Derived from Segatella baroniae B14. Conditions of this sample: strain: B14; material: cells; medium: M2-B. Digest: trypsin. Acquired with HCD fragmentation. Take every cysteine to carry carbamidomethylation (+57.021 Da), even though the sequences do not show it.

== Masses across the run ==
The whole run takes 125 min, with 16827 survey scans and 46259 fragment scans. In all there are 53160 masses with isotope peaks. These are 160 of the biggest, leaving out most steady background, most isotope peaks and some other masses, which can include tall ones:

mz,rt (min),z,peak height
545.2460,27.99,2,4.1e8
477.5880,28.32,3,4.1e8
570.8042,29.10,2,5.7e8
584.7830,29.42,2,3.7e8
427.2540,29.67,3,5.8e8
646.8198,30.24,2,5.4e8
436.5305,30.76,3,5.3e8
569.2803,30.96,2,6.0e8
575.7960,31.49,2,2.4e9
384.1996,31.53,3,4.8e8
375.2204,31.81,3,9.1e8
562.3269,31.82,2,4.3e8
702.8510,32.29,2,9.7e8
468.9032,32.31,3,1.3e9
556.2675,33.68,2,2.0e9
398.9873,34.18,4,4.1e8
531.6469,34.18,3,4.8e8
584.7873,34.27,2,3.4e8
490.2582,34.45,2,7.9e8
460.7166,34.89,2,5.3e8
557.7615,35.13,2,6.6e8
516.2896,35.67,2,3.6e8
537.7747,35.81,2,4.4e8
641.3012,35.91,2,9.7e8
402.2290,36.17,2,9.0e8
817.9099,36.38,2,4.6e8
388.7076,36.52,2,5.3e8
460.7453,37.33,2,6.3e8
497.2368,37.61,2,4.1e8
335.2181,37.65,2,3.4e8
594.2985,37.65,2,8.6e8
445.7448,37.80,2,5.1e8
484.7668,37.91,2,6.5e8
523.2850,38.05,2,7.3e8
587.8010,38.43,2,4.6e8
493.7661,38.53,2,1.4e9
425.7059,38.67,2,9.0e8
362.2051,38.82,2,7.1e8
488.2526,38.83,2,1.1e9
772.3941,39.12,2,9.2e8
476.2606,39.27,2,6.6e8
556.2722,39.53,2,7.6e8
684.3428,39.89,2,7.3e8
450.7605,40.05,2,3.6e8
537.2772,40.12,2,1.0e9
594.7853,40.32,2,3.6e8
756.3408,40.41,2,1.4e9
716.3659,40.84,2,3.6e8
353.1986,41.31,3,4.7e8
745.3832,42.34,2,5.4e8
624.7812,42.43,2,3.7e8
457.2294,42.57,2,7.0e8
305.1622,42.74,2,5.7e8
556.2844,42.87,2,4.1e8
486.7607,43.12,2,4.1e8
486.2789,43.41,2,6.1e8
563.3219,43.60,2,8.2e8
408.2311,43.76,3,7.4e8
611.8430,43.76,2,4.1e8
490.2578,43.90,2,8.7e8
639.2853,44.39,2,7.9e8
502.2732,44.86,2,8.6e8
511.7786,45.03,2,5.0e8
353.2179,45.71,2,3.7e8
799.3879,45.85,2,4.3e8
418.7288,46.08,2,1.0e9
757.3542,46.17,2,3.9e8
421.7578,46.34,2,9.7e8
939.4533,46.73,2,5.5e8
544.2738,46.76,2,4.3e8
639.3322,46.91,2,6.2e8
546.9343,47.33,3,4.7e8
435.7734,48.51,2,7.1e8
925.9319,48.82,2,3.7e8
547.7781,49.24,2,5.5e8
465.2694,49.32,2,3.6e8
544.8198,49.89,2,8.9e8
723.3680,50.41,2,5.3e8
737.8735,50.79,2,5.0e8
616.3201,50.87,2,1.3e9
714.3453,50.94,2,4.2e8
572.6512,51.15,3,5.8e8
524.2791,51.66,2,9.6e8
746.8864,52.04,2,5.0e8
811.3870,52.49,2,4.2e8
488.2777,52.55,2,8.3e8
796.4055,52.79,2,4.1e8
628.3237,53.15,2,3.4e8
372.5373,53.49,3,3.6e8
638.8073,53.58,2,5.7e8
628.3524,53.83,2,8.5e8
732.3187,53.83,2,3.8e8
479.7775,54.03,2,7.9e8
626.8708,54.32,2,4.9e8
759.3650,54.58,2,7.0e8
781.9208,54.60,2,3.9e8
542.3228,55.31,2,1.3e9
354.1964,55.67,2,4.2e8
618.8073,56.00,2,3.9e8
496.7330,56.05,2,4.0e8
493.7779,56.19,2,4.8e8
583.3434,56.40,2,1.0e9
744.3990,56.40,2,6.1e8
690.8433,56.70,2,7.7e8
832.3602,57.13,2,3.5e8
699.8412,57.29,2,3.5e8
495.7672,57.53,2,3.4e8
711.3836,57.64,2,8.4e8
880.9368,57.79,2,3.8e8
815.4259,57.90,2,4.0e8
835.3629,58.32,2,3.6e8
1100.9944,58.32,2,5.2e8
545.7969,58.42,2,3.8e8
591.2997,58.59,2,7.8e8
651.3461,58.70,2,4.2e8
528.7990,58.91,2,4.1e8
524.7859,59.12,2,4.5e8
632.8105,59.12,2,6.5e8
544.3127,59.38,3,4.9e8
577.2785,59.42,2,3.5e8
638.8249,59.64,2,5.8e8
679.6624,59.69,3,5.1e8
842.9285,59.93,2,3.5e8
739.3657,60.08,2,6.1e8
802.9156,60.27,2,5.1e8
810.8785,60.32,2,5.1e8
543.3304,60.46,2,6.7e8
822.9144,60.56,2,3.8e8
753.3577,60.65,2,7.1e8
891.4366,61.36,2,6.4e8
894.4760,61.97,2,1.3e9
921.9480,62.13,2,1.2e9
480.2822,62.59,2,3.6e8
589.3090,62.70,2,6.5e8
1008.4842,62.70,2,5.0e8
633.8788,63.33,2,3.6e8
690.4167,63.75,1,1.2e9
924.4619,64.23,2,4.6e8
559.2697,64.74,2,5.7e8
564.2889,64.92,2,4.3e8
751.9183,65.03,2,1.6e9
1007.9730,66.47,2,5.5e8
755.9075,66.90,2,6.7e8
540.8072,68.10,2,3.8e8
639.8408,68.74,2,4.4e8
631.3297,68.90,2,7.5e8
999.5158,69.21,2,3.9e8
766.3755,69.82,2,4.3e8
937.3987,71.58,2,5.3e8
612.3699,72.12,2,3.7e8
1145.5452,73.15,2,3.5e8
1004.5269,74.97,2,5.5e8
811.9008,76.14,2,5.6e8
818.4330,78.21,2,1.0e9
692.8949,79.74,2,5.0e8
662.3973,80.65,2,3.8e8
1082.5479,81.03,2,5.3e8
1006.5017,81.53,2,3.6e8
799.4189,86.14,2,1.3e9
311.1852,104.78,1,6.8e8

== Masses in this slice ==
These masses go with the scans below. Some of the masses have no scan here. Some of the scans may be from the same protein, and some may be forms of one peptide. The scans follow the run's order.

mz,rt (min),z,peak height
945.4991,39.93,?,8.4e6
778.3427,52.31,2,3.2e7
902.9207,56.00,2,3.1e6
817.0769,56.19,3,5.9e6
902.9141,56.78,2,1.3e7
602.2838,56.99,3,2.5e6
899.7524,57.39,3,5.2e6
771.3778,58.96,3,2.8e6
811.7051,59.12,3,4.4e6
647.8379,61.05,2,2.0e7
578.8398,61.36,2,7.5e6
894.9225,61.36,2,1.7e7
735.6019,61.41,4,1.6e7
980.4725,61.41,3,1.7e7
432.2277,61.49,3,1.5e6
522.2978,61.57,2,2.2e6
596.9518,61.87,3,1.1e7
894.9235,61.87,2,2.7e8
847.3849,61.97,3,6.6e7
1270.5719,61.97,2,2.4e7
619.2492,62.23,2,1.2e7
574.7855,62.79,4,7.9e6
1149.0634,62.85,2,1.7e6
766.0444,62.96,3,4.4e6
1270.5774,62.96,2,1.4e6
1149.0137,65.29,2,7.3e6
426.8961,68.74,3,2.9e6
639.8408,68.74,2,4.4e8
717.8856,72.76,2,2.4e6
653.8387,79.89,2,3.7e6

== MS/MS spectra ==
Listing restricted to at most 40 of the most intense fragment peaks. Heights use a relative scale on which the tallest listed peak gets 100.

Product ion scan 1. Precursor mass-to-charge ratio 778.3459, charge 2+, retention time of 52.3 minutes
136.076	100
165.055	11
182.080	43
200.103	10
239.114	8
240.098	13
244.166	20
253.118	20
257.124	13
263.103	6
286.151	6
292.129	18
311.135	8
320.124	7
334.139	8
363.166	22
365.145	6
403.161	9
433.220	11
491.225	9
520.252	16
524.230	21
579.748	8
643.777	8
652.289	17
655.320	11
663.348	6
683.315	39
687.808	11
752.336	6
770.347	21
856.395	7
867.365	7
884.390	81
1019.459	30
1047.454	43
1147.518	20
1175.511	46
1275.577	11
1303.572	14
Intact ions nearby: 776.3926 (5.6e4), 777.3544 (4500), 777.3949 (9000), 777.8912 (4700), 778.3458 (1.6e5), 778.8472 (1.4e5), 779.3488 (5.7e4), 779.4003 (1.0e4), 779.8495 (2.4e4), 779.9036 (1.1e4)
What each peak is: y1 +Y (182.080), y2 +A (253.118), b2 +RE (286.151), b3 +F (433.220), b4 +S (520.252), b5 +Y (683.315), b6 +S (770.347), b7 +N (884.390), b8 +Y (1047.454), b8 2+ (524.230), b9 +Q (1175.511), b10 +Q (1303.572), b10 2+ (652.289), b11 2+ +A (687.808), y3-H2O (363.166), y4-H2O (491.225), b6-H2O (752.336), b7-NH3 (867.365), b9-NH3 2+ (579.748), b10-NH3 2+ (643.777), a5 (655.320), a7 (856.395), a8 (1019.459), a9 (1147.518), a10 (1275.577), int QA (200.103), int QQ (257.124), int YQ (292.129), int YSN (365.145), immonium Y (136.076)
Proposed peptides:
* REFSYSNYQQAY (firm)

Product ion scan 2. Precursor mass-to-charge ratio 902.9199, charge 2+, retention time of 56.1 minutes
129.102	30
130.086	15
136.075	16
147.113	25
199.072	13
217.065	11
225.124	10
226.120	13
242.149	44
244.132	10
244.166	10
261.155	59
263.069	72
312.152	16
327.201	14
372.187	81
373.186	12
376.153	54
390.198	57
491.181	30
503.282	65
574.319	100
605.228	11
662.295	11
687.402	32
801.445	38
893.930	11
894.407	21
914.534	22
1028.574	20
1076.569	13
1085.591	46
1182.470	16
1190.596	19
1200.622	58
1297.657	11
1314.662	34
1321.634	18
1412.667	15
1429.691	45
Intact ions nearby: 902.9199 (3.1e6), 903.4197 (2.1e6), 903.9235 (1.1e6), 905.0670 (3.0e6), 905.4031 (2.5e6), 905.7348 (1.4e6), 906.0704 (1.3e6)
What each peak is: y1 +K (147.113), y2 +N (261.155), y3 +E (390.198), y4 +I (503.282), y5 +A (574.319), y6 +I (687.402), y7 +N (801.445), y8 +L (914.534), y9 +N (1028.574), y10 +G (1085.591), y11 +D (1200.622), y12 +N (1314.662), y13 +D (1429.691), b2 +M(ox)D (263.069), b3 +L (376.153), b4 +D (491.181), b5 +N (605.228), y1-H2O (129.102), y1-NH3 (130.086), y2-NH3 (244.132), y3-H2O (372.187), y13-NH3 (1412.667), b2-CH4SO (199.072), prec-NH3 2+ (894.407)
Proposed peptides:
* M(ox)DLDNDGNLNIAIENK (firm)

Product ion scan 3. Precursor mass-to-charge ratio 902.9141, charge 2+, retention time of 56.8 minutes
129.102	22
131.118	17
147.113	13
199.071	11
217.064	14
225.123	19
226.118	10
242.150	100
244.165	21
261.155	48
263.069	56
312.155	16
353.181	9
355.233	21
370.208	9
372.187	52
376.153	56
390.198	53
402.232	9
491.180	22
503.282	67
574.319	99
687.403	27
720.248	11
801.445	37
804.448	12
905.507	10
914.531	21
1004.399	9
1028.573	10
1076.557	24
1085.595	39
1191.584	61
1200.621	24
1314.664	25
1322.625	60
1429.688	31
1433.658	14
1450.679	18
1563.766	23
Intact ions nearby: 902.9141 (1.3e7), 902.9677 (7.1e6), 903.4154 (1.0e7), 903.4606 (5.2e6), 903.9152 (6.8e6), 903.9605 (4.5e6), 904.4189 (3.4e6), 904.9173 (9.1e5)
Same precursor as scan 2. The peaks in common include scan 2's y6, y7, y8, y9, y10, y11, y12 and y13.
What each peak is: y1 +K (147.113), y2 +N (261.155), y3 +E (390.198), y4 +I (503.282), y5 +A (574.319), y6 +I (687.403), y7 +N (801.445), y8 +L (914.531), y9 +N (1028.573), y10 +G (1085.595), y11 +D (1200.621), y12 +N (1314.664), y13 +D (1429.688), b2 +M(ox)D (263.069), b3 +L (376.153), b4 +D (491.180), b6 +ND (720.248), b9 +GNL (1004.399), y1-H2O (129.102), y3-H2O (372.187), b2-CH4SO (199.071), b3-CH4SO (312.155)
Proposed peptides:
* M(ox)DLDNDGNLNIAIENK (good)

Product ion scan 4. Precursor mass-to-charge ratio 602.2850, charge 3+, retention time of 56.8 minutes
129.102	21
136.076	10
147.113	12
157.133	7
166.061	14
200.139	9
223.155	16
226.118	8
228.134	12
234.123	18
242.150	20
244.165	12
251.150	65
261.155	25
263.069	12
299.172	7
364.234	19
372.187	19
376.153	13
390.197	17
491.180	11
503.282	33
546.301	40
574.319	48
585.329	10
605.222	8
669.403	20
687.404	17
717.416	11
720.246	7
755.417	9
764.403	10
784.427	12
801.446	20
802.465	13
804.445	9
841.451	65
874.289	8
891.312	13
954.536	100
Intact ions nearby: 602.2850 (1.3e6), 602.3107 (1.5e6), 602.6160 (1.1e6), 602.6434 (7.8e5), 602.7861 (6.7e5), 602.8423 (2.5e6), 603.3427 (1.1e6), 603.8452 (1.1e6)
The same neutral mass as scan 2, in a different charge state. Shared peaks include that scan's b5, y1, y2, y3, y4, y5, y6 and y7.
What each peak is: y1 +K (147.113), y2 +N (261.155), y3 +E (390.197), y4 +I (503.282), y5 +A (574.319), y6 +I (687.404), y7 +N (801.446), b2 +M(ox)D (263.069), b3 +L (376.153), b4 +D (491.180), b5 +N (605.222), b6 +D (720.246), b8 +GN (891.312), y1-H2O (129.102), y3-H2O (372.187), b8-NH3 (874.289), int NIA (299.172)
Proposed peptides:
* M(ox)DLDNDGNLNIAIENK (firm)
Looks chimeric with: LHLGDINGIPR/2 at m/z 602.84, with b2 (251.150), b3 (364.234), y6 (669.403), y7 (784.427), y8 (841.451), y9 (954.536)

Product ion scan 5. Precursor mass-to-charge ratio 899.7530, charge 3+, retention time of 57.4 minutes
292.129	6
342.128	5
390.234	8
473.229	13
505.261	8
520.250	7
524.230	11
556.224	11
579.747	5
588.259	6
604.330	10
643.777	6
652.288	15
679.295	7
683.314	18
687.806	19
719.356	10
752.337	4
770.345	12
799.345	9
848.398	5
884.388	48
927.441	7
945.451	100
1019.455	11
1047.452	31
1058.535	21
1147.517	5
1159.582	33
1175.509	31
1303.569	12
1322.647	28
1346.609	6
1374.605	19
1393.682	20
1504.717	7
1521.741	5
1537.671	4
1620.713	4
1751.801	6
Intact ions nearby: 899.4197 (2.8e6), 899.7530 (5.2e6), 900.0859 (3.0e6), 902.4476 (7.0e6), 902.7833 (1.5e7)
What each peak is: y3 +KDK (390.234), y4 +D (505.261), y5 +V (604.330), y6 +D (719.356), y7 +E (848.398), y8 +P (945.451), y8 2+ (473.229), y9 +L (1058.535), y10 +T (1159.582), y11 +Y (1322.647), y12 +A (1393.682), y13 +Q (1521.741), b4 (520.250), b5 +Y (683.314), b6 +S (770.345), b7 +N (884.388), b8 +Y (1047.452), b8 2+ (524.230), b9 +Q (1175.509), b9 2+ (588.259), b10 +Q (1303.569), b10 2+ (652.288), b11 +A (1374.605), b11 2+ (687.806), b12 +Y (1537.671), b14 +TL (1751.801), y8-H2O (927.441), y13-NH3 (1504.717), b6-H2O (752.337), b9-NH3 2+ (579.747), b10-NH3 2+ (643.777), b11-NH3 2+ (679.295), b13-H2O (1620.713), a8 (1019.455), a9 (1147.517), a11 (1346.609), int YQ (292.129), int PED (342.128), int PEDVD (556.224)
Proposed peptides:
* REFSYSNYQQAYTLPEDVDKDK with an M+1 precursor (firm)

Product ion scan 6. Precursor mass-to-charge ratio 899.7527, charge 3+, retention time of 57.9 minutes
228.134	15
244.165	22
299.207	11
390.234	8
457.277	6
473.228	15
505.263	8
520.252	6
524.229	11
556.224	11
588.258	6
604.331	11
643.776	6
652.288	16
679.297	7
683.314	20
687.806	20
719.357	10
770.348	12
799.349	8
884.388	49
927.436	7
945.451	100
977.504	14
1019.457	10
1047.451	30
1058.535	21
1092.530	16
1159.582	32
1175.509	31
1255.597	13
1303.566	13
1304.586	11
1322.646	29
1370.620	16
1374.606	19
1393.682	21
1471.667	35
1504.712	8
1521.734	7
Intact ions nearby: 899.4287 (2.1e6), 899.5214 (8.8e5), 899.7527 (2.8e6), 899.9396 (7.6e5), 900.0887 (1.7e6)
What each peak is: y3 +KDK (390.234), y4 +D (505.263), y5 +V (604.331), y6 +D (719.357), y8 +PE (945.451), y8 2+ (473.228), y9 +L (1058.535), y10 +T (1159.582), y11 +Y (1322.646), y12 +A (1393.682), y13 +Q (1521.734), b4 (520.252), b5 +Y (683.314), b6 +S (770.348), b7 +N (884.388), b8 +Y (1047.451), b8 2+ (524.229), b9 +Q (1175.509), b9 2+ (588.258), b10 +Q (1303.566), b10 2+ (652.288), b11 +A (1374.606), b11 2+ (687.806), y8-H2O (927.436), y13-NH3 (1504.712), b10-NH3 2+ (643.776), b11-NH3 2+ (679.297), a8 (1019.457), int PEDVD (556.224)
Proposed peptides:
* REFSYSNYQQAYTLPEDVDKDK with an M+1 precursor (firm)

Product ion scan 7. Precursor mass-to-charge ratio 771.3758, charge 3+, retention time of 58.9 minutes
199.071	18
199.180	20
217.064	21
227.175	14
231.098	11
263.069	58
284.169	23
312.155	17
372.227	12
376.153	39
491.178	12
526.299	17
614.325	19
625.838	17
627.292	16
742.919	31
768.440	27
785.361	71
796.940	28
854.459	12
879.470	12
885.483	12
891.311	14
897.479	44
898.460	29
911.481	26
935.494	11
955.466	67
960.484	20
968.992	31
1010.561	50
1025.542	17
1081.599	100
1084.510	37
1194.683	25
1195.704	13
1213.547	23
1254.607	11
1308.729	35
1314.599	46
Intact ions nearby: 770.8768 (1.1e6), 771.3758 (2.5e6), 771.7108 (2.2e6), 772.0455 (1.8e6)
Compared with scan 4, this peptide measures about 507.27 Da heavier. Shared peaks include that scan's b2, b3, b4 and b8. Shifted by that mass: that scan's y2 to 768.440 (y6 here), y3 to 897.479 (y7 here), y4 to 1010.561 (y8 here), y5 to 1081.599 (y9 here), y6 to 1194.683 (y10 here).
What each peak is: y2 +HK (284.169), y4 +LE (526.299), y6 +NK (768.440), y7 +E (897.479), y8 +I (1010.561), y9 +A (1081.599), y10 +I (1194.683), y11 +N (1308.729), y14 2+ +GNL (796.940), y15 2+ +D (854.459), y16 2+ +N (911.481), y17 2+ +D (968.992), y18 2+ +L (1025.542), b2 +M(ox)D (263.069), b3 +L (376.153), b4 +D (491.178), b8 (891.311), y7-H2O (879.470), y17-NH3 2+ (960.484), b2-CH4SO (199.071), b3-CH4SO (312.155)
Proposed peptides:
* M(ox)DLDNDGNLNIAIENKLEHK (firm)
Looks chimeric with: ILTEEGLGTSYMAR/2 at m/z 770.89, with b2 (227.175), y5 (627.292), y7 (785.361), y9 (955.466), y10 (1084.510), y11 (1213.547), y12 (1314.599)

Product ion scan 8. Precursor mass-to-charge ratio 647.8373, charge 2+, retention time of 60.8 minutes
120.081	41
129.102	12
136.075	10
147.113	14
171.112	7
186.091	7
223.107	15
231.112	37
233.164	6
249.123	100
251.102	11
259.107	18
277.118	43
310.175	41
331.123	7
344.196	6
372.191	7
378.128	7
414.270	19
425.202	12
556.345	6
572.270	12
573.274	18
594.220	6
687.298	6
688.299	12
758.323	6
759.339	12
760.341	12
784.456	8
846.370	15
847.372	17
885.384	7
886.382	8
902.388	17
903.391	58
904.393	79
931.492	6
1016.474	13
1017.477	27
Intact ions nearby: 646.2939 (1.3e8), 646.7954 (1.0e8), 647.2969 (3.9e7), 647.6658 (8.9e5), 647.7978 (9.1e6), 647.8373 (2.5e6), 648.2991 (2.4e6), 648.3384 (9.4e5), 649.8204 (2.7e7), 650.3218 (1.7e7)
What each peak is: y1 +K (147.113), y4 +PGL (414.270), y6 +AA (556.345), y8 +DI (784.456), y9 +M(ox) (931.492), b2 +SY (251.102), y1-H2O (129.102), b10-H2O (1017.477), a2 (223.107), immonium Y (136.075)
Proposed peptides:
* SYIM(ox)DIAAPGLK (firm)
Looks chimeric with: EFIGSADFDYK/2 at m/z 646.29, with b2 (277.118), y2 (310.175), y3 (425.202), y4 (572.270), y5 (687.298), y8 (902.388)

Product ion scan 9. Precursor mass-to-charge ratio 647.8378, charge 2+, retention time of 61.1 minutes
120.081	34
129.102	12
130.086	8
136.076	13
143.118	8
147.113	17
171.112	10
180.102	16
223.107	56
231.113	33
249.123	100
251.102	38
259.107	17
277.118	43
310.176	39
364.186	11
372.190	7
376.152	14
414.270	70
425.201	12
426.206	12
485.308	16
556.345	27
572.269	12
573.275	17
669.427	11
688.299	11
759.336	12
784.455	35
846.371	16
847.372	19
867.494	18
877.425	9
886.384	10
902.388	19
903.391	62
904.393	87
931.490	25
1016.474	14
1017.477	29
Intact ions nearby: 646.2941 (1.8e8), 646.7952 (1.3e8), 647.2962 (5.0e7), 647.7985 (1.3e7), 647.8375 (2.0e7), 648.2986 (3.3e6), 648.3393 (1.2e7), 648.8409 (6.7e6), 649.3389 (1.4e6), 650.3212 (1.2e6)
Same precursor as scan 8 and at about the same time. Recurring here: that scan's b2, y1, y4, y6, y8 and y9.
What each peak is: y1 +K (147.113), y4 +PGL (414.270), y5 +A (485.308), y6 +A (556.345), y7 +I (669.427), y8 +D (784.455), y9 +M(ox) (931.490), b2 +SY (251.102), b3 +I (364.186), y1-H2O (129.102), y1-NH3 (130.086), y9-CH4SO (867.494), b10-H2O (1017.477), a2 (223.107), int IM(ox)D (376.152), immonium Y (136.076)
Proposed peptides:
* SYIM(ox)DIAAPGLK (firm)

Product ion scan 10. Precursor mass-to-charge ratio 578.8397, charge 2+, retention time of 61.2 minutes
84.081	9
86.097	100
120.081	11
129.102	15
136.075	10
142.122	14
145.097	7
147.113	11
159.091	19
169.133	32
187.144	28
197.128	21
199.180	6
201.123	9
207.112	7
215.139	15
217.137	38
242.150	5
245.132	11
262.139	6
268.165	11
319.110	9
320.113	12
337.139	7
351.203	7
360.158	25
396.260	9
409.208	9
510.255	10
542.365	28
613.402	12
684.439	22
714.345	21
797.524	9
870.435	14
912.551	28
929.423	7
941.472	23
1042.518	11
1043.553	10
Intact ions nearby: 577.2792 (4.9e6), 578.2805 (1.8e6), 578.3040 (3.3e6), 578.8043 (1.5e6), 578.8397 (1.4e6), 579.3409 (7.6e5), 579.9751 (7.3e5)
What each peak is: y1 +K (147.113), y5 (542.365), y6 +A (613.402), y7 +A (684.439), y8 +I (797.524), y9 +D (912.551), b2 +IM (245.132), b3 +D (360.158), y1-H2O (129.102), a2 (217.137), int PGL (268.165), int PGLK (396.260), immonium K-NH3 (84.081), immonium L/I (86.097)
Proposed peptides:
* IMDIAAPGLKK (firm)

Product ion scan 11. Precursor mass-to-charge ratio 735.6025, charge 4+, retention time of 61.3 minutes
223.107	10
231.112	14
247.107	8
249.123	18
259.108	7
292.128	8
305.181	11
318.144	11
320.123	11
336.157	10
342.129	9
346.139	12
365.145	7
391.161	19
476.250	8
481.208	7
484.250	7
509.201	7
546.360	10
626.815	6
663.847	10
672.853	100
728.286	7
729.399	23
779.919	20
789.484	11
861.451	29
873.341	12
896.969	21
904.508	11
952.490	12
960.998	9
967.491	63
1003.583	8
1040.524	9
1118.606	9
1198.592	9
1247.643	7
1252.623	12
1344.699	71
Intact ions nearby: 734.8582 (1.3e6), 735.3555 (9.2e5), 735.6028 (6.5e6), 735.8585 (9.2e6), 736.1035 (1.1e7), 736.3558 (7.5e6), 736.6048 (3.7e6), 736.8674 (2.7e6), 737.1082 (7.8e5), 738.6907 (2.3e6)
What each peak is: y3 +SAK (305.181), y5 +KI (546.360), y7 +KD (789.484), y8 +D (904.508), y9 +V (1003.583), y10 +D (1118.606), y11 +E (1247.643), y12 +P (1344.699), y12 2+ (672.853), y13 2+ +L (729.399), y14 2+ +T (779.919), y15 2+ +Y (861.451), y16 2+ +A (896.969), y17 2+ +Q (960.998), b6 (728.286), y12-H2O 2+ (663.847), y17-NH3 2+ (952.490), y21-NH3 2+ (1198.592), b2-H2O (259.108), b3-H2O (346.139), b4-H2O (509.201), b7-H2O (873.341), a2 (249.123), a3 (336.157), int YQ (292.128), int PED (342.129), int YSN (365.145)
Proposed peptides:
* EFSYSNYQQAYTLPEDVDKDKISAK (firm)

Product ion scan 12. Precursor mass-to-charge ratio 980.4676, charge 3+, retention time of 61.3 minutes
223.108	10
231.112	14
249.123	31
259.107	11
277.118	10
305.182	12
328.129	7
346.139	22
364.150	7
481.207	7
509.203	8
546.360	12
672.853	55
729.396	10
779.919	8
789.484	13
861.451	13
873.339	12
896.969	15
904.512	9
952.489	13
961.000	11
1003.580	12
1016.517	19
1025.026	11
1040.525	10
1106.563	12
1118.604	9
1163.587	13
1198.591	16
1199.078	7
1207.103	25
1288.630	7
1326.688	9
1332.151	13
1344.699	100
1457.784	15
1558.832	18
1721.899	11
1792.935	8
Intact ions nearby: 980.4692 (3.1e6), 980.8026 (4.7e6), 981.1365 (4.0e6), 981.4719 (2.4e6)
Same neutral mass as scan 11, in a different charge state and at about the same time. Shared peaks include that scan's y10, y12, y12 2+, y13 2+, y14 2+, y15 2+, y16 2+ and y17 2+.
What each peak is: y3 +SAK (305.182), y5 +KI (546.360), y7 +KD (789.484), y8 +D (904.512), y9 +V (1003.580), y10 +D (1118.604), y12 +PE (1344.699), y12 2+ (672.853), y13 +L (1457.784), y13 2+ (729.396), y14 +T (1558.832), y14 2+ (779.919), y15 +Y (1721.899), y15 2+ (861.451), y16 +A (1792.935), y16 2+ (896.969), y17 2+ +Q (961.000), y18 2+ +Q (1025.026), y19 2+ +Y (1106.563), y20 2+ +N (1163.587), y21 2+ +S (1207.103), y22 2+ +Y (1288.630), y23 2+ +S (1332.151), b2 +EF (277.118), b3 +S (364.150), y12-H2O (1326.688), y17-NH3 2+ (952.489), y18-NH3 2+ (1016.517), y21-NH3 2+ (1198.591), b2-H2O (259.107), b3-H2O (346.139), b4-H2O (509.203), b7-H2O (873.339), a2 (249.123)
Proposed peptides:
* EFSYSNYQQAYTLPEDVDKDKISAK (firm)

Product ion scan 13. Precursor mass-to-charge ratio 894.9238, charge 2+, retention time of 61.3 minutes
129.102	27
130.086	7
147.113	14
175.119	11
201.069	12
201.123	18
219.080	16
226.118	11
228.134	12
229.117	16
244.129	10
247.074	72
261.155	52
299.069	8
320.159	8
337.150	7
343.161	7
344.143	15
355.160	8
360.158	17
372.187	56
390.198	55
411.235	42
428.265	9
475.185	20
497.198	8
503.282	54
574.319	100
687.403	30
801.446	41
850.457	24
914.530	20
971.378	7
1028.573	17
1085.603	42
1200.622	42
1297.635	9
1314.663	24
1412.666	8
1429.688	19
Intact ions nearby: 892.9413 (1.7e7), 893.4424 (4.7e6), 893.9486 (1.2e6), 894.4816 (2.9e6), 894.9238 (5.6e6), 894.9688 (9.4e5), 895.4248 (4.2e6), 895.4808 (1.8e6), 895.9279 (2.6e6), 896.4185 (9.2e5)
Relative to scan 3, this peptide measures about 15.98 Da lighter. The peaks in common include scan 3's y6, y7, y8, y9, y10, y11, y12 and y13.
What each peak is: y1 +K (147.113), y2 +N (261.155), y3 +E (390.198), y4 +I (503.282), y5 +A (574.319), y6 +I (687.403), y7 +N (801.446), y8 +L (914.530), y9 +N (1028.573), y10 +G (1085.603), y11 +D (1200.622), y12 +N (1314.663), y13 +D (1429.688), b2 +MD (247.074), b3 +L (360.158), b4 +D (475.185), y1-H2O (129.102), y1-NH3 (130.086), y2-NH3 (244.129), y3-H2O (372.187), y12-NH3 (1297.635), y13-NH3 (1412.666), b9-NH3 (971.378), a2 (219.080), int DL-CO (201.123), int NL (228.134), int DL (229.117), int LDN (343.161), int DLD (344.143)
Proposed peptides:
* MDLDNDGNLNIAIENK (firm)

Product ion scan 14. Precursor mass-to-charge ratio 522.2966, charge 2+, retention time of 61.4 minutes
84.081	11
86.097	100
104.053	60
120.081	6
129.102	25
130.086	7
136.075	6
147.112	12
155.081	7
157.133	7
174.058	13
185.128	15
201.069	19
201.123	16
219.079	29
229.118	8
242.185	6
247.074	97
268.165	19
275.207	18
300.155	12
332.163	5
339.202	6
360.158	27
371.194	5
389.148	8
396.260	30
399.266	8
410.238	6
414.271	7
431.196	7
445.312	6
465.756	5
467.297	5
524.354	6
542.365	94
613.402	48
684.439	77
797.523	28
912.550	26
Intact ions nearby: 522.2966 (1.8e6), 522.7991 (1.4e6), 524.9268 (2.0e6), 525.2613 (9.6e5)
Against scan 10, the neutral mass is about 113.09 Da lighter. Recurring here: that scan's y1, y5, y6, y7, y8 and y9. Moved by the same mass: that scan's b3 to 247.074 (b2 here).
What each peak is: y1 +K (147.112), y2 +K (275.207), y4 +GL (445.312), y5 +P (542.365), y6 +A (613.402), y7 +A (684.439), y8 +I (797.523), y8 2+ (399.266), y9 +D (912.550), b2 +MD (247.074), b3 +I (360.158), b4 +A (431.196), y1-H2O (129.102), y1-NH3 (130.086), a2 (219.079), a3 (332.163), int PG (155.081), int IA-CO (157.133), int IA (185.128), int DI-CO (201.123), int DI (229.118), int LK (242.185), int PGL (268.165), int DIA (300.155), int APGL (339.202), int DIAA (371.194), int PGLK (396.260), immonium K-NH3 (84.081), immonium L/I (86.097), immonium M (104.053)
Proposed peptides:
* MDIAAPGLKK (firm)

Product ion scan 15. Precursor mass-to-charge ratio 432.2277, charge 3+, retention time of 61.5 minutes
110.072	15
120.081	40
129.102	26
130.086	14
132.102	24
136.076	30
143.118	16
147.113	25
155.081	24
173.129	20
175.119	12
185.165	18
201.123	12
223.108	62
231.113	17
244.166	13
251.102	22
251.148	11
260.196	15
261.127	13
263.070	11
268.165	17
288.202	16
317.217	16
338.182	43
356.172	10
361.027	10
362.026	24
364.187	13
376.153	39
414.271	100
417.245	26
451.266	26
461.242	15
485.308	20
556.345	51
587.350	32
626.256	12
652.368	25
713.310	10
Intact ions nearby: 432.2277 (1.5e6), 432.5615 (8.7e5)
Same neutral mass as scan 9, in a different charge state and at about the same time. Recurring here: scan 9's b2, b3, y1, y4, y5 and y6.
What each peak is: y1 +K (147.113), y2 +L (260.196), y3 +G (317.217), y4 +P (414.271), y5 +A (485.308), y6 +A (556.345), b2 +SY (251.102), b3 +I (364.187), y1-H2O (129.102), y1-NH3 (130.086), a2 (223.108), int PG (155.081), int IM(ox) (261.127), int M(ox)D (263.070), int PGL (268.165), int IM(ox)D (376.153), immonium Y (136.076)
Proposed peptides:
* SYIM(ox)DIAAPGLK (firm)

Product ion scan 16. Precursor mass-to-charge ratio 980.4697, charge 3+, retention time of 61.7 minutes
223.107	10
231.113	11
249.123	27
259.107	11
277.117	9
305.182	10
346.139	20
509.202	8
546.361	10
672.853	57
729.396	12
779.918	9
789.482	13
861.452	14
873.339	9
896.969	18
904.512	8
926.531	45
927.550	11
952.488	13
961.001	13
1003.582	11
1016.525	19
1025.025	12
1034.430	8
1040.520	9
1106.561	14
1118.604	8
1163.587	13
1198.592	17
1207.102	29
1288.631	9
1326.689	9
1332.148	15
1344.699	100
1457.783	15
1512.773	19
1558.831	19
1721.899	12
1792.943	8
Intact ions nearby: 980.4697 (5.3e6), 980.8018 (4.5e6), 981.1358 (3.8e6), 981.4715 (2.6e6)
The same precursor as scan 12 and at about the same time. The peaks in common include scan 12's y16 2+, y17 2+, y18 2+, y19 2+, y20 2+, y21 2+, y22 2+ and y23 2+.
What each peak is: y3 +SAK (305.182), y5 +KI (546.361), y7 +KD (789.482), y8 +D (904.512), y9 +V (1003.582), y10 +D (1118.604), y12 +PE (1344.699), y12 2+ (672.853), y13 +L (1457.783), y13 2+ (729.396), y14 +T (1558.831), y14 2+ (779.918), y15 +Y (1721.899), y15 2+ (861.452), y16 +A (1792.943), y16 2+ (896.969), y17 2+ +Q (961.001), y18 2+ +Q (1025.025), y19 2+ +Y (1106.561), y20 2+ +N (1163.587), y21 2+ +S (1207.102), y22 2+ +Y (1288.631), y23 2+ +S (1332.148), b2 +EF (277.117), y12-H2O (1326.689), y17-NH3 2+ (952.488), y18-NH3 2+ (1016.525), y21-NH3 2+ (1198.592), b2-H2O (259.107), b3-H2O (346.139), b4-H2O (509.202), b7-H2O (873.339), a2 (249.123)
Proposed peptides:
* EFSYSNYQQAYTLPEDVDKDKISAK (firm)

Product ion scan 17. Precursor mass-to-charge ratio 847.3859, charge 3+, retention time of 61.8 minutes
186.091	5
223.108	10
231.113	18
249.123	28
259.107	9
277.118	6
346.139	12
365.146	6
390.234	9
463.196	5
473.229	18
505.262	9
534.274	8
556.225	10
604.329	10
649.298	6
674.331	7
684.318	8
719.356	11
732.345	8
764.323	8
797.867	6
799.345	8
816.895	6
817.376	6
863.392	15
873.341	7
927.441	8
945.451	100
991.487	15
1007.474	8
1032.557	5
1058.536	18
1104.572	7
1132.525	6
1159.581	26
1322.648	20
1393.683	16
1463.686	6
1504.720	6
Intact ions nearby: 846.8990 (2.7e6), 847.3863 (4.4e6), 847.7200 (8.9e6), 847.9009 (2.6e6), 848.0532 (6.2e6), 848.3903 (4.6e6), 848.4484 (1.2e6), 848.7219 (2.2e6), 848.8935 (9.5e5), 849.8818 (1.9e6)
Relative to scan 11, this peptide measures about 399.25 Da lighter. Shifted by that mass: scan 11's y7 to 390.234 (y3 here), y8 to 505.262 (y4 here), y9 to 604.329 (y5 here), y10 to 719.356 (y6 here), y12 to 945.451 (y8 here).
What each peak is: y3 +KDK (390.234), y4 +D (505.262), y5 +V (604.329), y6 +D (719.356), y8 +PE (945.451), y8 2+ (473.229), y9 +L (1058.536), y10 +T (1159.581), y11 +Y (1322.648), y12 +A (1393.683), y17 2+ (1007.474), y19 2+ +SY (1132.525), b2 +EF (277.118), y8-H2O (927.441), y13-NH3 (1504.720), y14-NH3 2+ (816.895), b2-H2O (259.107), b3-H2O (346.139), b7-H2O (873.341), a2 (249.123), int YSN (365.146), int PEDVD (556.225), int PEDVDK (684.318)
Proposed peptides:
* EFSYSNYQQAYTLPEDVDKDK (firm)
Looks chimeric with: VMDGDALKVDDMLDR/2 at m/z 846.90, with y4 (534.274), y5 (649.298), y6 (764.323), y7 (863.392), y8 (991.487), y9 (1104.572)

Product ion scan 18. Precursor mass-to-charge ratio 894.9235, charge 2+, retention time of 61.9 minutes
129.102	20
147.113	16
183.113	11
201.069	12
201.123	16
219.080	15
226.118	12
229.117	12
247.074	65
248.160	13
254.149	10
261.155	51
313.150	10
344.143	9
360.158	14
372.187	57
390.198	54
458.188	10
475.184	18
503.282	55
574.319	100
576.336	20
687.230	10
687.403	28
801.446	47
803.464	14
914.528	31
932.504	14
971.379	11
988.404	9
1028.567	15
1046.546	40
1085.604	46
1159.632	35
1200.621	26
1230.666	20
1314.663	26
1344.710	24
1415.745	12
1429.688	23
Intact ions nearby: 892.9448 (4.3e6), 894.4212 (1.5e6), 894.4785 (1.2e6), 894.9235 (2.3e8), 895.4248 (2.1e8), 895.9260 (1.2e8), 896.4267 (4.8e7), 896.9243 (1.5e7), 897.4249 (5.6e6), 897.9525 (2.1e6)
Same precursor as scan 13. Shared peaks include scan 13's y5, y6, y7, y8, y9, y11, y12 and y13.
What each peak is: y1 +K (147.113), y2 +N (261.155), y3 +E (390.198), y4 +I (503.282), y5 +A (574.319), y6 +I (687.403), y7 +N (801.446), y8 +L (914.528), y9 +N (1028.567), y11 +DG (1200.621), y12 +N (1314.663), y13 +D (1429.688), b2 +MD (247.074), b3 +L (360.158), b4 +D (475.184), b9 (988.404), y1-H2O (129.102), y3-H2O (372.187), b6-NH3 (687.230), b9-NH3 (971.379), a2 (219.080), int DL (229.117), int DLD (344.143), int DLDN (458.188)
Proposed peptides:
* MDLDNDGNLNIAIENK (firm)
Looks chimeric with: LSATANALNENLSQITK/2 at m/z 894.48, with b2 (201.123), y2 (248.160), y5 (576.336), y7 (803.464), y8 (932.504), y9 (1046.546), y10 (1159.632), y11 (1230.666), y12 (1344.710), y13 (1415.745)

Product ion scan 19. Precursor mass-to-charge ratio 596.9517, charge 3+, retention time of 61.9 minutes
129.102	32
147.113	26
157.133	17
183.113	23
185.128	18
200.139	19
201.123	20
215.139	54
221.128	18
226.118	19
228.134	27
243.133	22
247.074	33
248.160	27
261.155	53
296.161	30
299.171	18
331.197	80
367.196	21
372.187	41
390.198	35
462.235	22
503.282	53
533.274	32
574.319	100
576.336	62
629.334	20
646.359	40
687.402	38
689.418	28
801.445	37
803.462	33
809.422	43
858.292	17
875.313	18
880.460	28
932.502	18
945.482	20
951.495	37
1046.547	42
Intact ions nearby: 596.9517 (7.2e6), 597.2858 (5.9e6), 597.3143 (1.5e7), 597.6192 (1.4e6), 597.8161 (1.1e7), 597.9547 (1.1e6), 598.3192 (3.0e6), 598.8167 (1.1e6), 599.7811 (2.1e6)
Same neutral mass as scan 13, at another charge. The peaks in common include that scan's b2, y1, y2, y3, y4, y5, y6 and y7.
What each peak is: y1 +K (147.113), y2 +N (261.155), y3 +E (390.198), y4 +I (503.282), y5 +A (574.319), y6 +I (687.402), y7 +N (801.445), b2 +MD (247.074), b8 (875.313), y1-H2O (129.102), y3-H2O (372.187), b8-NH3 (858.292), int NIA (299.171)
Proposed peptides:
* MDLDNDGNLNIAIENK (firm)
Looks chimeric with: ELAAYLAMPSK/2 at m/z 597.31, with b2 (243.133), y3 (331.197), y4 (462.235), y5 (533.274), y6 (646.359), y7 (809.422), y8 (880.460), y9 (951.495)

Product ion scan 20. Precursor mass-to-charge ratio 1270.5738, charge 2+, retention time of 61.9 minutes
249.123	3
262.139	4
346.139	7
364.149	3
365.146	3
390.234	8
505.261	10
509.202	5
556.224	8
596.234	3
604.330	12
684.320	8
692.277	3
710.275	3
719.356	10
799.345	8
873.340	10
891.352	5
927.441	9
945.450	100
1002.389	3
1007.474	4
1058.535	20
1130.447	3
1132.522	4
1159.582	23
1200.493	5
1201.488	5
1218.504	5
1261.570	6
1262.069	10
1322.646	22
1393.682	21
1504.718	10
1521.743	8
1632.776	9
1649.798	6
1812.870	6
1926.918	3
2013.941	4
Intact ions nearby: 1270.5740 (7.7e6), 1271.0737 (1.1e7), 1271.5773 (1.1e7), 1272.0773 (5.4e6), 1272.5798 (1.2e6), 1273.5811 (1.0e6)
Same neutral mass as scan 17, at another charge and at about the same time. Shared peaks include that scan's y6, y8, y9, y10, y11, y12, y17 2+ and y19 2+.
What each peak is: y2 +DK (262.139), y3 +K (390.234), y4 +D (505.261), y5 +V (604.330), y6 +D (719.356), y8 +PE (945.450), y9 +L (1058.535), y10 +T (1159.582), y11 +Y (1322.646), y12 +A (1393.682), y13 +Q (1521.743), y14 +Q (1649.798), y15 +Y (1812.870), y16 +N (1926.918), y17 +S (2013.941), y17 2+ (1007.474), y19 2+ +SY (1132.522), b3 +EFS (364.149), b7 (891.352), b10 +QQA (1218.504), y8-H2O (927.441), y13-NH3 (1504.718), y14-NH3 (1632.776), b3-H2O (346.139), b4-H2O (509.202), b5-H2O (596.234), b6-H2O (710.275), b7-H2O (873.340), b8-NH3 (1002.389), b9-NH3 (1130.447), b10-H2O (1200.493), b10-NH3 (1201.488), a2 (249.123), prec-H2O 2+ (1261.570), prec-NH3 2+ (1262.069), int YSN (365.146), int PEDVD (556.224), int PEDVDK (684.320)
Proposed peptides:
* EFSYSNYQQAYTLPEDVDKDK (firm)

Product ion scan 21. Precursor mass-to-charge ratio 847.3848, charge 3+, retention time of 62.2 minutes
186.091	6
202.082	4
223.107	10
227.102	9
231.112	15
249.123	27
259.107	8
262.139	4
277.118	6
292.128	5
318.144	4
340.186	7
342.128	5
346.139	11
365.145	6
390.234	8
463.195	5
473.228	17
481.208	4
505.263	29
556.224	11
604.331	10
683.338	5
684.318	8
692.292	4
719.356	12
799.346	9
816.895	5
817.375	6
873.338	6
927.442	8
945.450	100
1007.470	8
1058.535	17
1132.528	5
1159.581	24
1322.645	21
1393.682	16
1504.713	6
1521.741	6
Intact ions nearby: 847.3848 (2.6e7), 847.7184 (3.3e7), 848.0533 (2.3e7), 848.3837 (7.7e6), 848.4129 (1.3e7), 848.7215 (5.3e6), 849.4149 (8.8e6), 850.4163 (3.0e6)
Same neutral mass as scan 20, in a different charge state and at about the same time. Recurring here: that scan's y8, y9, y10, y11, y12, y13, y17 2+ and y19 2+.
What each peak is: y2 +DK (262.139), y3 +K (390.234), y4 +D (505.263), y5 +V (604.331), y6 +D (719.356), y8 +PE (945.450), y8 2+ (473.228), y9 +L (1058.535), y10 +T (1159.581), y11 +Y (1322.645), y12 +A (1393.682), y13 +Q (1521.741), y17 2+ (1007.470), y19 2+ +SY (1132.528), b2 +EF (277.118), y8-H2O (927.442), y13-NH3 (1504.713), y14-NH3 2+ (816.895), b2-H2O (259.107), b3-H2O (346.139), b7-H2O (873.338), a2 (249.123), int SN (202.082), int PE (227.102), int YQ (292.128), int LPE (340.186), int PED (342.128), int YSN (365.145), int PEDVD (556.224), int PEDVDK (684.318)
Proposed peptides:
* EFSYSNYQQAYTLPEDVDKDK (firm)

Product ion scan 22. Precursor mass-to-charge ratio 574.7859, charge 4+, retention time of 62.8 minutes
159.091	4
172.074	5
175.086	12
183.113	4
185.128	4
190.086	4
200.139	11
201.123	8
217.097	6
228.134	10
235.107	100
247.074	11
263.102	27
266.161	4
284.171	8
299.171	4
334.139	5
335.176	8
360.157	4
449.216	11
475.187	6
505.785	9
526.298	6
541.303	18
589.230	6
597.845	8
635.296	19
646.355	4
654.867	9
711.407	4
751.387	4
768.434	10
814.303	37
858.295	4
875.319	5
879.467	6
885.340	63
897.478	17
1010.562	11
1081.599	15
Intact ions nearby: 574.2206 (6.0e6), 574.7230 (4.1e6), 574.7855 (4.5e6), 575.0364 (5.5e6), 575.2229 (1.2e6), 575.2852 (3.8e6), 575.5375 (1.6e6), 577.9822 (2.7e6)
Relative to scan 7, this peptide measures about 15.99 Da lighter. The peaks in common include scan 7's y2, y4, y6, y7, y8 and y9. Moved by the same mass: that scan's b2 to 247.074, b3 to 360.157, b4 to 475.187, b8 to 875.319.
What each peak is: y2 +HK (284.171), y4 +LE (526.298), y6 +NK (768.434), y7 +E (897.478), y8 +I (1010.562), y8 2+ (505.785), y9 +A (1081.599), y9 2+ (541.303), y10 2+ +I (597.845), y11 2+ +N (654.867), y12 2+ +L (711.407), b2 +MD (247.074), b3 +L (360.157), b4 +D (475.187), b5 +N (589.230), b8 +DGN (875.319), y2-H2O (266.161), y7-H2O (879.467), y11-NH3 2+ (646.355), b8-NH3 (858.295), int NIA (299.171)
Proposed peptides:
* MDLDNDGNLNIAIENKLEHK (firm)

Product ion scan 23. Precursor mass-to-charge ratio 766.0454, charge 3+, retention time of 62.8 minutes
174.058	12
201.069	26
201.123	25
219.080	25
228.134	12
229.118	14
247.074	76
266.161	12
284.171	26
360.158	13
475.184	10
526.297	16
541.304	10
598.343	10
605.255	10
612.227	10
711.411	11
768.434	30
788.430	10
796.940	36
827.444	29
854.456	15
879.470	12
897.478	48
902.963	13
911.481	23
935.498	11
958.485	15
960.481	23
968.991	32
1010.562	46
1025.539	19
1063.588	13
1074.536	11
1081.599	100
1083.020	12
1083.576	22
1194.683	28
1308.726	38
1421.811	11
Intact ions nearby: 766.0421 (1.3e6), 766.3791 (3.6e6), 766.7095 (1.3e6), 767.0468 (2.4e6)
The same neutral mass as scan 22, in a different charge state and at about the same time. Shared peaks include that scan's y2, y4, y6, y7, y8, y9, y9 2+ and y12 2+.
What each peak is: y2 +HK (284.171), y4 +LE (526.297), y6 +NK (768.434), y7 +E (897.478), y8 +I (1010.562), y9 +A (1081.599), y9 2+ (541.304), y10 +I (1194.683), y11 +N (1308.726), y12 +L (1421.811), y12 2+ (711.411), y14 2+ +GN (796.940), y15 2+ +D (854.456), y16 2+ +N (911.481), y17 2+ +D (968.991), y18 2+ +L (1025.539), b2 +MD (247.074), b3 +L (360.158), b4 +D (475.184), y2-H2O (266.161), y7-H2O (879.470), y9-H2O (1063.588), y14-NH3 2+ (788.430), y16-NH3 2+ (902.963), y17-NH3 2+ (960.481), y19-NH3 2+ (1074.536), a2 (219.080), int DL-CO (201.123), int NL (228.134), int DL (229.118)
Proposed peptides:
* MDLDNDGNLNIAIENKLEHK (firm)

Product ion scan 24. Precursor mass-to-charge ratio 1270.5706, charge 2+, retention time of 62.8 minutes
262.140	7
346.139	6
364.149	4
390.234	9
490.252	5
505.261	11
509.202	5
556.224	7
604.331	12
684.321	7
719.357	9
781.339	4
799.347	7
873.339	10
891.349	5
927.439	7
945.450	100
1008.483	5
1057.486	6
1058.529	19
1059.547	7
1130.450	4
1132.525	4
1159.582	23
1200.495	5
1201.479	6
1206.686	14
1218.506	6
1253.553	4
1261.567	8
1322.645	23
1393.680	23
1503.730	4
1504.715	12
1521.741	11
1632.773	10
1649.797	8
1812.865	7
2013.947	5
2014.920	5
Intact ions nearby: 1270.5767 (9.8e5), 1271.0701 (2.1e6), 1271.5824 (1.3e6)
The same neutral mass as scan 21, in a different charge state. Recurring here: that scan's y6, y8, y9, y10, y11, y12, y13 and y19 2+.
What each peak is: y2 +DK (262.140), y3 +K (390.234), y4 +D (505.261), y5 +V (604.331), y6 +D (719.357), y8 +PE (945.450), y9 +L (1058.529), y10 +T (1159.582), y11 +Y (1322.645), y12 +A (1393.680), y13 +Q (1521.741), y14 +Q (1649.797), y15 +Y (1812.865), y17 +SN (2013.947), y19 2+ +SY (1132.525), b3 +EFS (364.149), b7 (891.349), b10 +QQA (1218.506), y8-H2O (927.439), y13-H2O (1503.730), y13-NH3 (1504.715), y14-NH3 (1632.773), b3-H2O (346.139), b4-H2O (509.202), b7-H2O (873.339), b9-NH3 (1130.450), b10-H2O (1200.495), b10-NH3 (1201.479), prec-H2O 2+ (1261.567), int PEDVD (556.224), int PEDVDK (684.321)
Proposed peptides:
* EFSYSNYQQAYTLPEDVDKDK (firm)

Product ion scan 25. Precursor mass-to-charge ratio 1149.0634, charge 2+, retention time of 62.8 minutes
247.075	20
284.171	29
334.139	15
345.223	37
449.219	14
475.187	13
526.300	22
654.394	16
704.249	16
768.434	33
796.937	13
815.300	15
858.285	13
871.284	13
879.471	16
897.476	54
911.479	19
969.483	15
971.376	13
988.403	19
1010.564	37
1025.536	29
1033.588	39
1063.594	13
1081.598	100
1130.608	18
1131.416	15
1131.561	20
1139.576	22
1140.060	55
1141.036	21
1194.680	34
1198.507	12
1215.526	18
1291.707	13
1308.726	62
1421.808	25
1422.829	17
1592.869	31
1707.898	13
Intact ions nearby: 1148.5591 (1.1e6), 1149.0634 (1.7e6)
What each peak is: y2 +HK (284.171), y4 +LE (526.300), y5 +K (654.394), y6 +N (768.434), y7 +E (897.476), y8 +I (1010.564), y9 +A (1081.598), y10 +I (1194.680), y11 +N (1308.726), y12 +L (1421.808), y14 +GN (1592.869), y14 2+ (796.937), y15 +D (1707.898), y16 2+ +N (911.479), y18 2+ +LD (1025.536), b2 +MD (247.075), b4 +LD (475.187), b6 +ND (704.249), b9 +GNL (988.403), b11 +NI (1215.526), y7-H2O (879.471), y9-H2O (1063.594), y11-NH3 (1291.707), b8-NH3 (858.285), b9-NH3 (971.376), b11-NH3 (1198.507), prec-NH3 2+ (1140.060)
Proposed peptides:
* MDLDNDGNLNIAIENKLEHK with an M+1 precursor (firm)

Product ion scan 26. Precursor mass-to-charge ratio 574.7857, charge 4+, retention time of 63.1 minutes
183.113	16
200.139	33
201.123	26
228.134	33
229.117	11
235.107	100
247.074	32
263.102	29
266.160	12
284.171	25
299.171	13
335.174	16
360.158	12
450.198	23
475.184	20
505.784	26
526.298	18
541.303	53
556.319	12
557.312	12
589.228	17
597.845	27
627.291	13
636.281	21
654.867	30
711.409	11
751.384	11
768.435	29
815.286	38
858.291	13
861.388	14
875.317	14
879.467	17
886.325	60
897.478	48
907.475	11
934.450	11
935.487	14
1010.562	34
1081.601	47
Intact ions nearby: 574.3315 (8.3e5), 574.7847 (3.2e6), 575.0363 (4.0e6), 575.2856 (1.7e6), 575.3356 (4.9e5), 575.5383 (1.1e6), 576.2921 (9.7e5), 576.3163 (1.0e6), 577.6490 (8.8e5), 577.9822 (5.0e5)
Same neutral mass as scan 23, at another charge and at about the same time. The peaks in common include scan 23's y2, y4, y6, y7, y8, y9, y9 2+ and y12 2+.
What each peak is: y2 +HK (284.171), y4 +LE (526.298), y6 +NK (768.435), y7 +E (897.478), y8 +I (1010.562), y8 2+ (505.784), y9 +A (1081.601), y9 2+ (541.303), y10 2+ +I (597.845), y11 2+ +N (654.867), y12 2+ +L (711.409), b2 +MD (247.074), b3 +L (360.158), b4 +D (475.184), b5 +N (589.228), b8 +DGN (875.317), y2-H2O (266.160), y7-H2O (879.467), b8-NH3 (858.291), int NL-CO (200.139), int DL-CO (201.123), int NL (228.134), int DL (229.117), int NIA (299.171)
Proposed peptides:
* MDLDNDGNLNIAIENKLEHK (firm)

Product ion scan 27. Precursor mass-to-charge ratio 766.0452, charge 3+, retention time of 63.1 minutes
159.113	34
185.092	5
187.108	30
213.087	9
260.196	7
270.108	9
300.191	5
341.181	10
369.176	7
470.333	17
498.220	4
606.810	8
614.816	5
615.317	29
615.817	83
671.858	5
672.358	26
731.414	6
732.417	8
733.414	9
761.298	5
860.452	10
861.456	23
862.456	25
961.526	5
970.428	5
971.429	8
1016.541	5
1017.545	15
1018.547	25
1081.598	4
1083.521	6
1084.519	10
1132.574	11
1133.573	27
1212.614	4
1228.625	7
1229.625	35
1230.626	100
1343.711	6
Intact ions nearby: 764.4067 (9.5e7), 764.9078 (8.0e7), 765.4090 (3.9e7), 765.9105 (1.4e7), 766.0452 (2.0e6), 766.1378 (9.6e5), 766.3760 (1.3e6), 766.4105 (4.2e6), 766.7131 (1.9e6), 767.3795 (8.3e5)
What each peak is: y9 (1081.598), y18-H2O 2+ (1016.541)
Proposed peptides:
* MDLDNDGNLNIAIENKLEHK (tentative)

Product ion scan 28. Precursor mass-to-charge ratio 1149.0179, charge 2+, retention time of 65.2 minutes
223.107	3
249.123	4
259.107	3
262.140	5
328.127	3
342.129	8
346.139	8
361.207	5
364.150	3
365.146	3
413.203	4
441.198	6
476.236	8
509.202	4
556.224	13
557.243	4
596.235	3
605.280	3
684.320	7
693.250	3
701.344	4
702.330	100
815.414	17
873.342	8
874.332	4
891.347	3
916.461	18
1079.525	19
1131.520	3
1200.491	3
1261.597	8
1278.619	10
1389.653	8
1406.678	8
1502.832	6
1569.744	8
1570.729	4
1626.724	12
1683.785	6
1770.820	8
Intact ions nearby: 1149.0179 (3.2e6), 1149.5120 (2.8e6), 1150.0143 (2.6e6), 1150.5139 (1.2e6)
Compared with scan 24, this peptide measures about 243.11 Da lighter. The peaks in common include scan 24's b3, b7 and y2. Shifted by that mass: that scan's y8 to 702.330 (y6 here), y9 to 815.414 (y7 here), y10 to 916.461 (y8 here), y11 to 1079.525 (y9 here), y13 to 1278.619 (y11 here).
What each peak is: y2 +DK (262.140), y3 +V (361.207), y4 +D (476.236), y5 +E (605.280), y6 +P (702.330), y7 +L (815.414), y8 +T (916.461), y9 +Y (1079.525), y11 +QA (1278.619), y12 +Q (1406.678), y13 +Y (1569.744), y14 +N (1683.785), y15 +S (1770.820), b3 +EFS (364.150), b7 (891.347), y6-H2O (684.320), y11-NH3 (1261.597), y12-NH3 (1389.653), b2-H2O (259.107), b3-H2O (346.139), b4-H2O (509.202), b5-H2O (596.235), b7-H2O (873.342), b7-NH3 (874.332), b10-H2O (1200.491), a2 (249.123), int PED (342.129), int YSN (365.146), int PEDV (441.198), int PEDVD (556.224)
Proposed peptides:
* EFSYSNYQQAYTLPEDVDK (firm)

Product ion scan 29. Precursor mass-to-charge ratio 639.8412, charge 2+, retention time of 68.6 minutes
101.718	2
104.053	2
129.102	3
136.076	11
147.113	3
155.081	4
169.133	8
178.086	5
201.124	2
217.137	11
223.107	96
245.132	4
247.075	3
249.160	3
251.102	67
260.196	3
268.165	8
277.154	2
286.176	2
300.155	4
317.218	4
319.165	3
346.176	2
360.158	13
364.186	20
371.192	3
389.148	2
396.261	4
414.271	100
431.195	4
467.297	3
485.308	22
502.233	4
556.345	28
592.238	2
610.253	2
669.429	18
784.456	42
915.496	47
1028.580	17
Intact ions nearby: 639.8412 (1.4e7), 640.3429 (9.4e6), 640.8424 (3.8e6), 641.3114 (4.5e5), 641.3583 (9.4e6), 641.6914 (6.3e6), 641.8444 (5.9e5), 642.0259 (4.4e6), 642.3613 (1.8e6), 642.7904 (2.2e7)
Against scan 8, the neutral mass is about 15.99 Da lighter. The peaks in common include scan 8's b2, y1, y4, y6 and y8. Shifted by that mass: scan 8's y9 to 915.496.
What each peak is: y1 +K (147.113), y2 +L (260.196), y3 +G (317.218), y4 +P (414.271), y5 +A (485.308), y6 +A (556.345), y7 +I (669.429), y8 +D (784.456), y9 +M (915.496), y10 +I (1028.580), b2 +SY (251.102), b3 +I (364.186), b5 +MD (610.253), y1-H2O (129.102), y4-H2O (396.261), b3-H2O (346.176), b5-H2O (592.238), a2 (223.107), int PG (155.081), int IM-CO (217.137), int IM (245.132), int MD (247.075), int YI-CO (249.160), int PGL (268.165), int YI (277.154), int DIA (300.155), int IMD (360.158), int DIAA (371.192), int MDIA (431.195), immonium M (104.053), immonium Y (136.076)
Proposed peptides:
* SYIMDIAAPGLK (firm)

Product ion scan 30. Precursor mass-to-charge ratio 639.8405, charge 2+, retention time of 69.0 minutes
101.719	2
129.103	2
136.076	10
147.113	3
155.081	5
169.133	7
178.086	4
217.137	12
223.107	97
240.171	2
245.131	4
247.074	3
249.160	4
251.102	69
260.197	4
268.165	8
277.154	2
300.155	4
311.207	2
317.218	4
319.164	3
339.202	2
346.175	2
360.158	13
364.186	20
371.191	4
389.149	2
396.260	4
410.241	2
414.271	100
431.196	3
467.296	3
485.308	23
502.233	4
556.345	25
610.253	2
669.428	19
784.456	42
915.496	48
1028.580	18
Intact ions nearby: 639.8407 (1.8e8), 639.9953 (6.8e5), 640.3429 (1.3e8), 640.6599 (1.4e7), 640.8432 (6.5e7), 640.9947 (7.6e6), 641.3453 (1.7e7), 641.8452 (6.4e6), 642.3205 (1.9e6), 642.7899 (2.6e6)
Same precursor as scan 29 and at about the same time. Recurring here: that scan's y3, y4, y5, y6, y7, y8, y9 and y10.
What each peak is: y1 +K (147.113), y2 +L (260.197), y3 +G (317.218), y4 +P (414.271), y5 +A (485.308), y6 +A (556.345), y7 +I (669.428), y8 +D (784.456), y9 +M (915.496), y10 +I (1028.580), b2 +SY (251.102), b3 +I (364.186), b5 +MD (610.253), y1-H2O (129.103), y4-H2O (396.260), b3-H2O (346.175), a2 (223.107), int PG (155.081), int IM-CO (217.137), int IM (245.131), int MD (247.074), int YI-CO (249.160), int PGL (268.165), int YI (277.154), int DIA (300.155), int APGL (339.202), int IMD (360.158), int DIAA (371.191), int MDIA (431.196), immonium Y (136.076)
Proposed peptides:
* SYIMDIAAPGLK (firm)

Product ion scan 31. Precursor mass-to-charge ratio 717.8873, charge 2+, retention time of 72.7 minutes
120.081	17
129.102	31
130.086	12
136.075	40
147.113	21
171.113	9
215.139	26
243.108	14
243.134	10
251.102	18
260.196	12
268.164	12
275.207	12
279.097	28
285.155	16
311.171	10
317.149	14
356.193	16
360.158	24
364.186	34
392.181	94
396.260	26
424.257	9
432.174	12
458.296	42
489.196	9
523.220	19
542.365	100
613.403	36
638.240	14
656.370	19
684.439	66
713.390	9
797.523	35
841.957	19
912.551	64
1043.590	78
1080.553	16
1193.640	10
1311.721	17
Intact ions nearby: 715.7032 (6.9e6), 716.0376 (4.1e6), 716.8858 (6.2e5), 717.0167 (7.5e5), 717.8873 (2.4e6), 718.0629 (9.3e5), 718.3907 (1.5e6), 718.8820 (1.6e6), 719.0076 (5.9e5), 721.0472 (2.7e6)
Compared with scan 10, this peptide measures about 278.10 Da heavier. Recurring here: scan 10's y1, y5, y6, y7, y8 and y9. Shifted by that mass: that scan's b2 to 523.220 (b4 here).
What each peak is: y1 +K (147.113), y2 +K (275.207), y5 +PGL (542.365), y6 +A (613.403), y7 +A (684.439), y8 +I (797.523), y9 +D (912.551), y10 +M (1043.590), b2 +(fo)-SY (279.097), b3 +I (392.181), b4 +M (523.220), y1-H2O (129.102), y1-NH3 (130.086), a2 (251.102), a3 (364.186), int GL (171.113), int PGL (268.164), int IMD (360.158), int PGLK (396.260), immonium Y (136.075)
Proposed peptides:
* (fo)-SYIMDIAAPGLKK (fair)
* S(fo)YIMDIAAPGLKK (speculative)

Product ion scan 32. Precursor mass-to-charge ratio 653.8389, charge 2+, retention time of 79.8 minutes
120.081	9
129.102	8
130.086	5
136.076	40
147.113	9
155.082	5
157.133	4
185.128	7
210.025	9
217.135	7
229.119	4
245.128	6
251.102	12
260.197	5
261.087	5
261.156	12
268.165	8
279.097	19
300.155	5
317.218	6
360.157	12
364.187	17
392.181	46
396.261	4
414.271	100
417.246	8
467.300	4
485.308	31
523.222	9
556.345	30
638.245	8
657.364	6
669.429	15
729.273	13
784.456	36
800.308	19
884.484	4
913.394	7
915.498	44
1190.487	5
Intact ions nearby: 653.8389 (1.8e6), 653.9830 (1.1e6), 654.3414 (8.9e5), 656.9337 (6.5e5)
Compared with scan 29, the neutral mass is about 28.00 Da heavier. Shared peaks include scan 29's y2, y3, y4, y5, y6, y7, y8 and y9. Moved by the same mass: that scan's b2 to 279.097, b3 to 392.181, b5 to 638.245.
What each peak is: y1 +K (147.113), y2 +L (260.197), y3 +G (317.218), y4 +P (414.271), y5 +A (485.308), y6 +A (556.345), y7 +I (669.429), y8 +D (784.456), y9 +M (915.498), b2 +(fo)-SY (279.097), b3 +I (392.181), b4 +M (523.222), b5 +D (638.245), y1-H2O (129.102), y1-NH3 (130.086), y4-H2O (396.261), b2-H2O (261.087), a2 (251.102), a3 (364.187), int PG (155.082), int IA-CO (157.133), int IA (185.128), int DI (229.119), int PGL (268.165), int DIA (300.155), int IMD (360.157), immonium Y (136.076)
Proposed peptides:
* (fo)-SYIMDIAAPGLK (fair)
* S(fo)YIMDIAAPGLK (speculative)

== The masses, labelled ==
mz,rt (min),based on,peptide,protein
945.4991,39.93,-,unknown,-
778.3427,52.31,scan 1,REFSYSNYQQAY,hsp20
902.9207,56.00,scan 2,M(ox)DLDNDGNLNIAIENK,hsp20
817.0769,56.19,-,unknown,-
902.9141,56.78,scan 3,M(ox)DLDNDGNLNIAIENK,hsp20
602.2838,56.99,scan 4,M(ox)DLDNDGNLNIAIENK,hsp20
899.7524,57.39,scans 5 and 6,REFSYSNYQQAYTLPEDVDKDK with an M+1 precursor,hsp20
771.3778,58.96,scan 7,M(ox)DLDNDGNLNIAIENKLEHK,hsp20
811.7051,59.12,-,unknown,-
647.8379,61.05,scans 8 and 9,SYIM(ox)DIAAPGLK,hsp20
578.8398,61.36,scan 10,IMDIAAPGLKK,hsp20
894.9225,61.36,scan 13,MDLDNDGNLNIAIENK,hsp20
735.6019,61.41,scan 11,EFSYSNYQQAYTLPEDVDKDKISAK,hsp20
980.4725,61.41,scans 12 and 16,EFSYSNYQQAYTLPEDVDKDKISAK,hsp20
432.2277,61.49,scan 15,SYIM(ox)DIAAPGLK,hsp20
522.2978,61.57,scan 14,MDIAAPGLKK,hsp20
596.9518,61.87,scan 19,MDLDNDGNLNIAIENK,hsp20
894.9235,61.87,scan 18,MDLDNDGNLNIAIENK,hsp20
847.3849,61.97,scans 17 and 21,EFSYSNYQQAYTLPEDVDKDK,hsp20
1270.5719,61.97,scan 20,EFSYSNYQQAYTLPEDVDKDK,hsp20
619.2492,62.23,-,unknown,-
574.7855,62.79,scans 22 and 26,MDLDNDGNLNIAIENKLEHK,hsp20
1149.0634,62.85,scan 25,MDLDNDGNLNIAIENKLEHK with an M+1 precursor,hsp20
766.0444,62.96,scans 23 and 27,MDLDNDGNLNIAIENKLEHK,hsp20
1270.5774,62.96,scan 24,EFSYSNYQQAYTLPEDVDKDK,hsp20
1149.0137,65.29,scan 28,EFSYSNYQQAYTLPEDVDK,hsp20
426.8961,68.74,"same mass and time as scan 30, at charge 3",SYIMDIAAPGLK,hsp20
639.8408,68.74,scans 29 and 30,SYIMDIAAPGLK,hsp20
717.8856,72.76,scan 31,(fo)-SYIMDIAAPGLKK (site uncertain),hsp20
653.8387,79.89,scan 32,(fo)-SYIMDIAAPGLK (site uncertain),hsp20

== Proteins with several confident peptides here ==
- Scans 1, 2, 3, 4, 5, 6, 7, 8, 9, 10, 11, 12, 13, 14, 15, 16, 17, 18, 19, 20, 21, 22, 23, 24, 25, 26, 28, 29, 30, 31 and 32: 11 peptides of Small heat shock protein (hsp20, D8DTJ5, Segatella baroniae). These scans cover residues 45-57, 62-81 and 92-117 of its 145 residues. Scan 27 may belong here too.